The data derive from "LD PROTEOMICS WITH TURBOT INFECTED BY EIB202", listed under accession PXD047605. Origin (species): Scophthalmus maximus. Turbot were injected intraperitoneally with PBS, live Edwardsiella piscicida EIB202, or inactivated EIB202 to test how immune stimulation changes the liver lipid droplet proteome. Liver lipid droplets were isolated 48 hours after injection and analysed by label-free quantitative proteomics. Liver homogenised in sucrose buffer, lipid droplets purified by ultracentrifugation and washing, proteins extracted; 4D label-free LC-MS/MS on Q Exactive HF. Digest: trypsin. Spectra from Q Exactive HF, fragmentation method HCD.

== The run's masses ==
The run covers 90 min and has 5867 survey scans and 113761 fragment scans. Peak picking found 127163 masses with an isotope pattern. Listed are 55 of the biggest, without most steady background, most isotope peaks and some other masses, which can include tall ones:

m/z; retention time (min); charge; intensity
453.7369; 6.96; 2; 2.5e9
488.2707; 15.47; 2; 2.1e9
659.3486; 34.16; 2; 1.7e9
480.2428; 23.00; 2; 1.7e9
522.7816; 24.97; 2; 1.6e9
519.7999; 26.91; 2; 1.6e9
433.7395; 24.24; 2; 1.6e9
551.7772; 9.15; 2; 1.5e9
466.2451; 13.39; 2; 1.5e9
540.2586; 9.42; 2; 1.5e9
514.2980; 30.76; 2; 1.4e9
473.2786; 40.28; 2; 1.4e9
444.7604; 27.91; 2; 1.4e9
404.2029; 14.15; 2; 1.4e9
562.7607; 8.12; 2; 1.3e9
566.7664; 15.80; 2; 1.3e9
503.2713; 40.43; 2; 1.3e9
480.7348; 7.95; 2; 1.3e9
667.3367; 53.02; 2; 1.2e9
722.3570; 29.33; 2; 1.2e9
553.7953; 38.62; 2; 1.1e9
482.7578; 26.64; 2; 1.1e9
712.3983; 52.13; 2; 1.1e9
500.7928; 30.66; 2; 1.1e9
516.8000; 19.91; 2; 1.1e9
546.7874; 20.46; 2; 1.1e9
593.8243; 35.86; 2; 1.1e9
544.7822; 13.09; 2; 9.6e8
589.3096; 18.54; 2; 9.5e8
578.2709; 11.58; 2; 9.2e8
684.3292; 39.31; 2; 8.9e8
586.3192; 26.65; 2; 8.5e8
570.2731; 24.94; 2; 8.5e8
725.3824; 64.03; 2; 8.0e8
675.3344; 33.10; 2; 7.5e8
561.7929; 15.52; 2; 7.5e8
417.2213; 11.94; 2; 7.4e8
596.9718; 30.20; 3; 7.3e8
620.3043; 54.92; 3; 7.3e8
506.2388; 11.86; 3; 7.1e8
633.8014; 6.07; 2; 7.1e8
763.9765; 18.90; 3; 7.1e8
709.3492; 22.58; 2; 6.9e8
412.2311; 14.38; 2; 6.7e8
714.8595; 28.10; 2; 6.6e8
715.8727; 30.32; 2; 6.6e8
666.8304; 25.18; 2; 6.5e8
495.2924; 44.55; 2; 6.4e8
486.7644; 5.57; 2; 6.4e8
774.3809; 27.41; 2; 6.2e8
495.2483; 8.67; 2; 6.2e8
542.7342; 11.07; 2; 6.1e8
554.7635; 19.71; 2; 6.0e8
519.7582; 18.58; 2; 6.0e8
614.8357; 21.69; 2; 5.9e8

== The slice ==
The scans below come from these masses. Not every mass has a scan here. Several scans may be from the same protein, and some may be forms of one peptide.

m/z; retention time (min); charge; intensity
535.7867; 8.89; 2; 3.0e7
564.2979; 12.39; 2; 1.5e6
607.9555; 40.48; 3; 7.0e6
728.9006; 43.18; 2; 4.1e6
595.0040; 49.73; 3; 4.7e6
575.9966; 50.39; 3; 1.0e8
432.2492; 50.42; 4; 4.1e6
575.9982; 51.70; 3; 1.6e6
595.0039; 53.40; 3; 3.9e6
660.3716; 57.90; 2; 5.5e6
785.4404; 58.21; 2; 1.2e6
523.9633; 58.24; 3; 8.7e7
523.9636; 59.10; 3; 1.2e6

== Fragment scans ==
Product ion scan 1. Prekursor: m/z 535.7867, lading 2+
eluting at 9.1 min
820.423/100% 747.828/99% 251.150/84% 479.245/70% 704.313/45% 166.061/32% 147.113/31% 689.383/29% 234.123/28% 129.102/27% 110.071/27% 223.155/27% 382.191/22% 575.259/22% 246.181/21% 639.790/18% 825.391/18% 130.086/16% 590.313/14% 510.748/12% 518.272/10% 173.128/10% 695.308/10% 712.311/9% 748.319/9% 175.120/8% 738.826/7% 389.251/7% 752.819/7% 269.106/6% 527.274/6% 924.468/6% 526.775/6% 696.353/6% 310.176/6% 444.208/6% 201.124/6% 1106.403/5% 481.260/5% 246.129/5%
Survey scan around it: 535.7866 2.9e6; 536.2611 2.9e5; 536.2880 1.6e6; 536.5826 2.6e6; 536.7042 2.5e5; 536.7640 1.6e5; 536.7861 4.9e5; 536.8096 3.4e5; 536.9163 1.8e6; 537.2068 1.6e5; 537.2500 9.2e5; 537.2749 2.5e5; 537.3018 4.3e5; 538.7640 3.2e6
Proposed peptides:
* LHMVTNEVK (very strong, 99%)
Protein: ATP synthase subunit b (SMAX5B_014915, A0A2U9C0A8)
Fragment matches: [(110.071, "imm H"), (129.102, "y1-H2O"), (130.086, "y1-NH3"), (147.113, "y1"), (173.128, "int. VT-CO"), (201.124, "int. VT"), (223.155, "a2"), (246.181, "y2"), (251.150, "b2"), (269.106, "int. HM"), (382.191, "b3"), (444.208, "int. VTNE"), (479.245, "y8²⁺"), (481.260, "b4"), (527.274, "prec-NH3²⁺"), (590.313, "y5"), (689.383, "y6"), (696.353, "b6"), (820.423, "y7"), (825.391, "b7"), (924.468, "b8")]

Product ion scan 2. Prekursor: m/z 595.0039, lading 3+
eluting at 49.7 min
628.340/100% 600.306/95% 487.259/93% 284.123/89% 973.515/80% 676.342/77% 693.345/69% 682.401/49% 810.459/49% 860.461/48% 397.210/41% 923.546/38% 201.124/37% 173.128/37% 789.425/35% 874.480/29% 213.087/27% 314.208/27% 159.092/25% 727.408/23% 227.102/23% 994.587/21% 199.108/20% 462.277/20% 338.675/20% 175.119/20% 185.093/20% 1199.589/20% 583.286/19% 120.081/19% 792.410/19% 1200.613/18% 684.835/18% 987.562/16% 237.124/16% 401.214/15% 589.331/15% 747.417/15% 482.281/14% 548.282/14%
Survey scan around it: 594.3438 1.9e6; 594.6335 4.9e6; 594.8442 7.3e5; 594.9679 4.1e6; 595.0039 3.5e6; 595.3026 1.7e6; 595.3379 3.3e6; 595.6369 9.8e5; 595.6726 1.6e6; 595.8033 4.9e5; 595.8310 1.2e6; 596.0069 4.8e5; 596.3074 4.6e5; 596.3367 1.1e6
Proposed peptides:
* RLDYQIALQSLH[+57.0215]LR (moderate, 75%)
Protein: ATP synthase subunit b (SMAX5B_014915, A0A2U9C0A8), if the peptide is right
Fragment matches: [(175.119, "y1"), (338.675, "b5²⁺"), (462.277, "y7²⁺"), (482.281, "y3"), (548.282, "b4"), (589.331, "prec-NH3³⁺"), (676.342, "b5"), (682.401, "y5"), (789.425, "b6"), (810.459, "y6"), (860.461, "b7"), (923.546, "y7"), (994.587, "y8")]

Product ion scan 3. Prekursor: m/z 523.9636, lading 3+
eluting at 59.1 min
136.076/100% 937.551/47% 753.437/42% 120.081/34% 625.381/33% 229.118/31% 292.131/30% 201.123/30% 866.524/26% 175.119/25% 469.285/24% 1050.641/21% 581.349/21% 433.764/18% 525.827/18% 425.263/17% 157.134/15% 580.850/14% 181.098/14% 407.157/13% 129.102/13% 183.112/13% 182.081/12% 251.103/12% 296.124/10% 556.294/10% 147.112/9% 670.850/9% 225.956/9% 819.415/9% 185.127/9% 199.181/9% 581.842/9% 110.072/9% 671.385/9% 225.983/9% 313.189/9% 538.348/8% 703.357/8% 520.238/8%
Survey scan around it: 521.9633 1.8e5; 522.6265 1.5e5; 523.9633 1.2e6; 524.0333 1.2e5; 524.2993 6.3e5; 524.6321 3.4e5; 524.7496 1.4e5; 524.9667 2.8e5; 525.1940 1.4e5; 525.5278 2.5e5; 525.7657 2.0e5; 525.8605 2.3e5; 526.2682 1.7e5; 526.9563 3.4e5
Proposed peptides:
* LDYQIALQSLHLR (very strong, 99%)
Protein: ATP synthase subunit b (SMAX5B_014915, A0A2U9C0A8)
Fragment matches: [(110.072, "imm H"), (136.076, "imm Y"), (157.134, "int. IA-CO"), (175.119, "y1"), (185.127, "int. IA"), (201.123, "a2"), (229.118, "b2"), (292.131, "int. YQ"), (313.189, "y5²⁺"), (407.157, "int. DYQ"), (425.263, "y3"), (433.764, "y7²⁺"), (469.285, "y8²⁺"), (520.238, "b4"), (525.827, "y9²⁺"), (538.348, "y4"), (580.850, "y10-H2O²⁺"), (581.349, "y10-NH3²⁺"), (625.381, "y5"), (671.385, "y11²⁺"), (753.437, "y6"), (866.524, "y7"), (937.551, "y8"), (1050.641, "y9")]

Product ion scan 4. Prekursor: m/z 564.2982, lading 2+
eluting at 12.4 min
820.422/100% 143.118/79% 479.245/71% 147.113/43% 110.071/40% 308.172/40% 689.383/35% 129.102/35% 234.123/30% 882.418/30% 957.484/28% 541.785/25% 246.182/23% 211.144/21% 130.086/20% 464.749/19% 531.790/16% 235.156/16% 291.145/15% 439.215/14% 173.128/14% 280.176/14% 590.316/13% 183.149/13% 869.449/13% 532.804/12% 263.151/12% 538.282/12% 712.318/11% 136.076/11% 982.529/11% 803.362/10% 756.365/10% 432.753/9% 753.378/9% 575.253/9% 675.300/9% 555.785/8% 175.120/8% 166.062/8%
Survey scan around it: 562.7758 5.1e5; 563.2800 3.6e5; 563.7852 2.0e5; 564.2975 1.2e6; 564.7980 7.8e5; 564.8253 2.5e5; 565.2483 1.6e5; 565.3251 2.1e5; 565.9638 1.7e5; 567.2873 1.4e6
Compared with scan 1, this peptide measures about 57.02 Da heavier. Shared peaks include that scan's y1, y2, y5, y6, y7 and y8²⁺. Shifted by that mass: scan 1's b2 to 308.172, b3 to 439.215, b4 to 538.282, b6 to 753.378, b7 to 882.418.
Proposed peptides:
* [+57.0215]-LHMVTNEVK (strong, 85%)
Protein: ATP synthase subunit b (SMAX5B_014915, A0A2U9C0A8)
Fragment matches: [(110.071, "imm H"), (129.102, "y1-H2O"), (130.086, "y1-NH3"), (143.118, "a1"), (147.113, "y1"), (246.182, "y2"), (280.176, "a2"), (308.172, "b2"), (439.215, "b3"), (479.245, "y8²⁺"), (538.282, "b4"), (555.785, "prec-NH3²⁺"), (590.316, "y5"), (689.383, "y6"), (753.378, "b6"), (820.422, "y7"), (882.418, "b7"), (957.484, "y8")]

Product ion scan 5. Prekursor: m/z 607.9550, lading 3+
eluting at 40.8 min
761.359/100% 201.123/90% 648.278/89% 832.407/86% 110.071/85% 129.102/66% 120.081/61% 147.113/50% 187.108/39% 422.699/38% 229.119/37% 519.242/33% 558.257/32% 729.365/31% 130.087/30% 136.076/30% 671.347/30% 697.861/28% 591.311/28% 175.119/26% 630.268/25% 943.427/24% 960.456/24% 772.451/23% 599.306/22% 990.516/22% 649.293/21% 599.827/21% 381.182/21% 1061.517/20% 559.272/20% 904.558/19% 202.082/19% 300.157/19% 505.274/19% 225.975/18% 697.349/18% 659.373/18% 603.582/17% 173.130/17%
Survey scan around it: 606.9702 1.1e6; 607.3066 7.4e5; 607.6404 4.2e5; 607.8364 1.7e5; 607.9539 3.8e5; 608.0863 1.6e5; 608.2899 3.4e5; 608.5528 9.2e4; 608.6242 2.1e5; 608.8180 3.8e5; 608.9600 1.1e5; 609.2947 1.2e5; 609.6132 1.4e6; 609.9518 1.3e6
Proposed peptides:
* DLAM[+15.9949]SNLTQAIEDEQK (very strong, 99%)
Protein: ATP synthase subunit b (SMAX5B_014915, A0A2U9C0A8)
Fragment matches: [(129.102, "y1-H2O"), (130.087, "y1-NH3"), (147.113, "y1"), (201.123, "a2"), (202.082, "int. SN"), (229.119, "b2"), (300.157, "b3"), (381.182, "y6²⁺"), (519.242, "y4"), (630.268, "b6-H2O"), (648.278, "b6"), (697.349, "b7-CH4SO"), (761.359, "b7"), (832.407, "y7"), (943.427, "y8-NH3"), (960.456, "y8"), (1061.517, "y9")]

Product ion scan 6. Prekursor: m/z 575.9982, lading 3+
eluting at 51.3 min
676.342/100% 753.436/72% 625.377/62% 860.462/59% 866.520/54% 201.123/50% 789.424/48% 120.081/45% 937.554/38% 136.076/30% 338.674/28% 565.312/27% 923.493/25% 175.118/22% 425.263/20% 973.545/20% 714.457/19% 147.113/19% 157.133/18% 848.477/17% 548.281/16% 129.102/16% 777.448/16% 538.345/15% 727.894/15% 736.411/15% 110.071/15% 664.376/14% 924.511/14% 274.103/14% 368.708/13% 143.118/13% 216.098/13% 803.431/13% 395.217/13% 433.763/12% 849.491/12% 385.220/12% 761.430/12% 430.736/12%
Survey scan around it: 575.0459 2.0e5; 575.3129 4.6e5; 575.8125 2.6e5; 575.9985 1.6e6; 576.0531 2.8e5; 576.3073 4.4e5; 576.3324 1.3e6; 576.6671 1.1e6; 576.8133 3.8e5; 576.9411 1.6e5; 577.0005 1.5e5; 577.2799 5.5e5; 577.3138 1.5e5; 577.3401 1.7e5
Compared with scan 3, the neutral mass is about 156.10 Da heavier. The peaks in common include that scan's y1, y3, y4, y5, y6, y7, y7²⁺ and y8. Moved by the same mass: scan 3's b2 to 385.220 (b3 here), b4 to 676.342 (b5 here).
Proposed peptides:
* RLDYQIALQSLHLR (very strong, 99%)
Protein: ATP synthase subunit b (SMAX5B_014915, A0A2U9C0A8)
Fragment matches: [(110.071, "imm H"), (136.076, "imm Y"), (175.118, "y1"), (201.123, "int. SL"), (216.098, "int. QS"), (338.674, "b5²⁺"), (368.708, "y6-NH3²⁺"), (385.220, "b3"), (395.217, "b6²⁺"), (425.263, "y3"), (430.736, "b7²⁺"), (433.763, "y7²⁺"), (538.345, "y4"), (548.281, "b4"), (625.377, "y5"), (676.342, "b5"), (736.411, "y6-NH3"), (753.436, "y6"), (761.430, "a6"), (789.424, "b6"), (849.491, "y7-NH3"), (860.462, "b7"), (866.520, "y7"), (937.554, "y8"), (973.545, "b8")]

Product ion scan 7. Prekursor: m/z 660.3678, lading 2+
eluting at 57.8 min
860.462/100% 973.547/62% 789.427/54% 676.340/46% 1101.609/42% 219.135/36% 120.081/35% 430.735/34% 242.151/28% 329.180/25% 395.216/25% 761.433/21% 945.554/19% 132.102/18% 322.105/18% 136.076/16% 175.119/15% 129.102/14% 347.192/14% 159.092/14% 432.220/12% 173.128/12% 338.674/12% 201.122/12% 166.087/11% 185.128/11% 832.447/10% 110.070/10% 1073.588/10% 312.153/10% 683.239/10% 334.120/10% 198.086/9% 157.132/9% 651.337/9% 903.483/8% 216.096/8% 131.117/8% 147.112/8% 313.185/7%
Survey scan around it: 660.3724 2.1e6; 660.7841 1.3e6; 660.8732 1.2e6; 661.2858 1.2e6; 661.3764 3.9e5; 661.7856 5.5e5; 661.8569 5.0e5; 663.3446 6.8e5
Compared with scan 6, the neutral mass is about 406.25 Da lighter. Recurring here: that scan's b5, b5²⁺, b6, b6²⁺, b7, b7²⁺ and b8. Shifted by that mass: that scan's y6 to 347.192 (y3 here).
Proposed peptides:
* RLDYQIALQSL (very strong, 99%)
Protein: ATP synthase subunit b (SMAX5B_014915, A0A2U9C0A8)
Fragment matches: [(132.102, "y1"), (136.076, "imm Y"), (157.132, "int. IA-CO"), (185.128, "int. IA"), (198.086, "int. QS-H2O"), (201.122, "y2-H2O"), (216.096, "int. QS"), (219.135, "y2"), (242.151, "int. QI"), (313.185, "int. QIA"), (329.180, "y3-H2O"), (338.674, "b5²⁺"), (347.192, "y3"), (395.216, "b6²⁺"), (430.735, "b7²⁺"), (676.340, "b5"), (761.433, "a6"), (789.427, "b6"), (860.462, "b7"), (945.554, "a8"), (973.547, "b8"), (1101.609, "b9")]

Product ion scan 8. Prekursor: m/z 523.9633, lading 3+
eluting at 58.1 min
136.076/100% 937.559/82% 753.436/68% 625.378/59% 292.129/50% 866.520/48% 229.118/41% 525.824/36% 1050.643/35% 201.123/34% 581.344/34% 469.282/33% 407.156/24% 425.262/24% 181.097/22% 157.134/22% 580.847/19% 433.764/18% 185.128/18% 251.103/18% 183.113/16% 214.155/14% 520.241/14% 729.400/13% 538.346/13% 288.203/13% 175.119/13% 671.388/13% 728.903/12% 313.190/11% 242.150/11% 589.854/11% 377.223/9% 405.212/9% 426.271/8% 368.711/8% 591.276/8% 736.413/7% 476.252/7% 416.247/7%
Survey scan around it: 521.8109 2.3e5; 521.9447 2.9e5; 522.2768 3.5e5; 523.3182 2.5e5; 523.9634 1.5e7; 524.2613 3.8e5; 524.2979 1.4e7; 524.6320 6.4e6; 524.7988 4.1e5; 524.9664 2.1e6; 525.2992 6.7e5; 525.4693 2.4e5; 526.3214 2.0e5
Same precursor as scan 3. The peaks in common include that scan's y6, y7, y7²⁺, y8, y8²⁺, y9, y9²⁺ and y11²⁺.
Proposed peptides:
* LDYQIALQSLHLR (very strong, 99%)
Protein: ATP synthase subunit b (SMAX5B_014915, A0A2U9C0A8)
Fragment matches: [(136.076, "imm Y"), (157.134, "int. IA-CO"), (175.119, "y1"), (185.128, "int. IA"), (201.123, "a2"), (214.155, "int. QI-CO"), (229.118, "b2"), (242.150, "int. QI"), (288.203, "y2"), (292.129, "int. YQ"), (313.190, "y5²⁺"), (368.711, "y6-NH3²⁺"), (377.223, "y6²⁺"), (405.212, "int. YQI"), (407.156, "int. DYQ"), (425.262, "y3"), (426.271, "int. QIAL"), (433.764, "y7²⁺"), (469.282, "y8²⁺"), (476.252, "int. YQIA"), (520.241, "b4"), (525.824, "y9²⁺"), (538.346, "y4"), (580.847, "y10-H2O²⁺"), (581.344, "y10-NH3²⁺"), (589.854, "y10²⁺"), (625.378, "y5"), (671.388, "y11²⁺"), (728.903, "y12²⁺"), (729.400, "y12²⁺ 13C"), (736.413, "y6-NH3"), (753.436, "y6"), (866.520, "y7"), (937.559, "y8"), (1050.643, "y9")]

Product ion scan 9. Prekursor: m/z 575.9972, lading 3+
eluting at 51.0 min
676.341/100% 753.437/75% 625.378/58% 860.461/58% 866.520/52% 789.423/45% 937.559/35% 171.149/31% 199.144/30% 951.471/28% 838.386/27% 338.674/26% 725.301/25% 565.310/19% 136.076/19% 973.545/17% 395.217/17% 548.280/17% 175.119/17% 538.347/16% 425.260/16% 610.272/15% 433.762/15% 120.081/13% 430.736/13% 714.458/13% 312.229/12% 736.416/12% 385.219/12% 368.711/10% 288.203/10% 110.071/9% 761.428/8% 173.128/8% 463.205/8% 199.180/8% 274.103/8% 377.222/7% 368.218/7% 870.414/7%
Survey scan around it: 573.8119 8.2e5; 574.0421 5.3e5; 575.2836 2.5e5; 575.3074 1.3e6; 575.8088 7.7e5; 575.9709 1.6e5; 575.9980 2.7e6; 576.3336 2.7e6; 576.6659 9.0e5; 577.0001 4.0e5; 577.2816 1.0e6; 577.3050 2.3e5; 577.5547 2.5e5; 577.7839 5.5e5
The same precursor as scan 6 and at about the same time. Recurring here: that scan's y1, y3, y4, y5, y6, y7, y7²⁺ and y8.
Proposed peptides:
* RLDYQIALQSLHLR (very strong, 99%)
Protein: ATP synthase subunit b (SMAX5B_014915, A0A2U9C0A8)
Fragment matches: [(110.071, "imm H"), (136.076, "imm Y"), (175.119, "y1"), (288.203, "y2"), (338.674, "b5²⁺"), (368.218, "y6-H2O²⁺"), (368.711, "y6-NH3²⁺"), (377.222, "y6²⁺"), (385.219, "b3"), (395.217, "b6²⁺"), (425.260, "y3"), (430.736, "b7²⁺"), (433.762, "y7²⁺"), (538.347, "y4"), (548.280, "b4"), (625.378, "y5"), (676.341, "b5"), (736.416, "y6-NH3"), (753.437, "y6"), (761.428, "a6"), (789.423, "b6"), (860.461, "b7"), (866.520, "y7"), (937.559, "y8"), (973.545, "b8")]

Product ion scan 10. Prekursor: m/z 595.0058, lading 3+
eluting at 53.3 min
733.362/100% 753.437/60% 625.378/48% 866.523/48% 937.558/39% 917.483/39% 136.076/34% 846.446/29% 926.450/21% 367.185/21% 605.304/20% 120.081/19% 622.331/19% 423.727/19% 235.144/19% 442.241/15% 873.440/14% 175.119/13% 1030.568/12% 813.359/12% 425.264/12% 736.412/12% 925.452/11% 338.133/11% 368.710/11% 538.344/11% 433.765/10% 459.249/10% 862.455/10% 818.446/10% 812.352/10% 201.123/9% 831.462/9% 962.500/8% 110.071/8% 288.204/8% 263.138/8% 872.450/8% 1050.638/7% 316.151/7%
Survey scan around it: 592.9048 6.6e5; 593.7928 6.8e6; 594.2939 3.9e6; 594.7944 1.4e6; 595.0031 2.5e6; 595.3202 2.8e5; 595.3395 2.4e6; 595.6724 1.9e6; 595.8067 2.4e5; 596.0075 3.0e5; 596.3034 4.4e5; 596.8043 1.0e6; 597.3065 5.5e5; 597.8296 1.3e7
Compared with scan 6, this peptide measures about 57.02 Da heavier. The peaks in common include scan 6's y1, y3, y4, y5, y6, y7, y7²⁺ and y8. Shifted by that mass, divided by the ion's charge: scan 6's b3 to 442.241, b4 to 605.304, b5 to 733.362, b5²⁺ to 367.185, b6 to 846.446.
Proposed peptides:
* [+57.0215]-RLDYQIALQSLHLR (moderate, 65%)
Protein: ATP synthase subunit b (SMAX5B_014915, A0A2U9C0A8), if the peptide is right
Fragment matches: [(110.071, "imm H"), (136.076, "imm Y"), (175.119, "y1"), (201.123, "int. SL"), (288.204, "y2"), (367.185, "b5²⁺"), (368.710, "y6-NH3²⁺"), (423.727, "b6²⁺"), (425.264, "y3"), (433.765, "y7²⁺"), (442.241, "b3"), (459.249, "b7²⁺"), (538.344, "y4"), (605.304, "b4"), (625.378, "y5"), (733.362, "b5"), (736.412, "y6-NH3"), (753.437, "y6"), (818.446, "a6"), (846.446, "b6"), (866.523, "y7"), (917.483, "b7"), (937.558, "y8"), (1030.568, "b8"), (1050.638, "y9")]

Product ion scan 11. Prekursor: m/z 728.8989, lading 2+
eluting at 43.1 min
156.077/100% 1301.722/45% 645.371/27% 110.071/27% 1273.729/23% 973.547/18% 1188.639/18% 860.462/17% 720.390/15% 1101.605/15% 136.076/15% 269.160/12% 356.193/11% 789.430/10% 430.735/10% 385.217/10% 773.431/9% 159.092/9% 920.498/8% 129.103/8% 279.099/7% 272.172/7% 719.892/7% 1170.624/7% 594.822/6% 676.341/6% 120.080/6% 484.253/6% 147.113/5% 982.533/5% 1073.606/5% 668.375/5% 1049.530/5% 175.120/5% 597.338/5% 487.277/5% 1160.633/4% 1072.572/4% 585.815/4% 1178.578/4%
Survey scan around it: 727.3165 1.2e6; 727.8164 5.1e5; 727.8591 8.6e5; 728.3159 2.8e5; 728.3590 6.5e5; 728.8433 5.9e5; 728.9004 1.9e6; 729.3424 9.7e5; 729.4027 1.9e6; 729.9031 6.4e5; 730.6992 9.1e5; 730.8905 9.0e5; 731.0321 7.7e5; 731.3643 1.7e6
Against scan 7, this peptide measures about 137.06 Da heavier. Shared peaks include that scan's b5, b6, b7, b7²⁺, b8 and b9. Moved by the same mass: that scan's y1 to 269.160 (y2 here), y2 to 356.193 (y3 here), y3 to 484.253 (y4 here).
Proposed peptides:
* RLDYQIALQSLH (very strong, 99%)
Protein: ATP synthase subunit b (SMAX5B_014915, A0A2U9C0A8)
Fragment matches: [(110.071, "imm H"), (136.076, "imm Y"), (156.077, "y1"), (269.160, "y2"), (279.099, "int. DY"), (356.193, "y3"), (385.217, "b3"), (430.735, "b7²⁺"), (484.253, "y4"), (487.277, "b8²⁺"), (585.815, "b10-H2O²⁺"), (594.822, "b10²⁺"), (597.338, "y5"), (668.375, "y6"), (676.341, "b5"), (719.892, "prec-H2O²⁺"), (720.390, "prec-NH3²⁺"), (789.430, "b6"), (860.462, "b7"), (973.547, "b8"), (1072.572, "y9"), (1073.606, "a9"), (1101.605, "b9"), (1170.624, "b10-H2O"), (1188.639, "b10"), (1273.729, "a11"), (1301.722, "b11")]

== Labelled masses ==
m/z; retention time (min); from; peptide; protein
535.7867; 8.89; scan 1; LHMVTNEVK; ATP synthase subunit b (A0A2U9C0A8)
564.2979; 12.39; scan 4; [+57.0215]-LHMVTNEVK; ATP synthase subunit b (A0A2U9C0A8)
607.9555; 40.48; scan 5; DLAM[+15.9949]SNLTQAIEDEQK; ATP synthase subunit b (A0A2U9C0A8)
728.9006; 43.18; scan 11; RLDYQIALQSLH; ATP synthase subunit b (A0A2U9C0A8)
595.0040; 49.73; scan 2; RLDYQIALQSLH[+57.0215]LR (uncertain); ATP synthase subunit b (A0A2U9C0A8), if the peptide is right
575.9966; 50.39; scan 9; RLDYQIALQSLHLR; ATP synthase subunit b (A0A2U9C0A8)
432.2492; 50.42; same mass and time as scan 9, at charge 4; RLDYQIALQSLHLR; ATP synthase subunit b (A0A2U9C0A8)
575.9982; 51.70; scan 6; RLDYQIALQSLHLR; ATP synthase subunit b (A0A2U9C0A8)
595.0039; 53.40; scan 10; [+57.0215]-RLDYQIALQSLHLR (uncertain); ATP synthase subunit b (A0A2U9C0A8), if the peptide is right
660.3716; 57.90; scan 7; RLDYQIALQSL; ATP synthase subunit b (A0A2U9C0A8)
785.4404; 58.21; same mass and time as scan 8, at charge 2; LDYQIALQSLHLR; ATP synthase subunit b (A0A2U9C0A8)
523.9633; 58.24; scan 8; LDYQIALQSLHLR; ATP synthase subunit b (A0A2U9C0A8)
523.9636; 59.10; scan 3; LDYQIALQSLHLR; ATP synthase subunit b (A0A2U9C0A8)

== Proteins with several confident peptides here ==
- Scans 1, 3, 4, 5, 6, 7, 8, 9 and 11: 6 peptides of ATP synthase subunit b (SMAX5B_014915, A0A2U9C0A8). These scans cover residues 136-151, 182-190 and 192-205 of its 252 residues. Scans 2 and 10 may belong here too.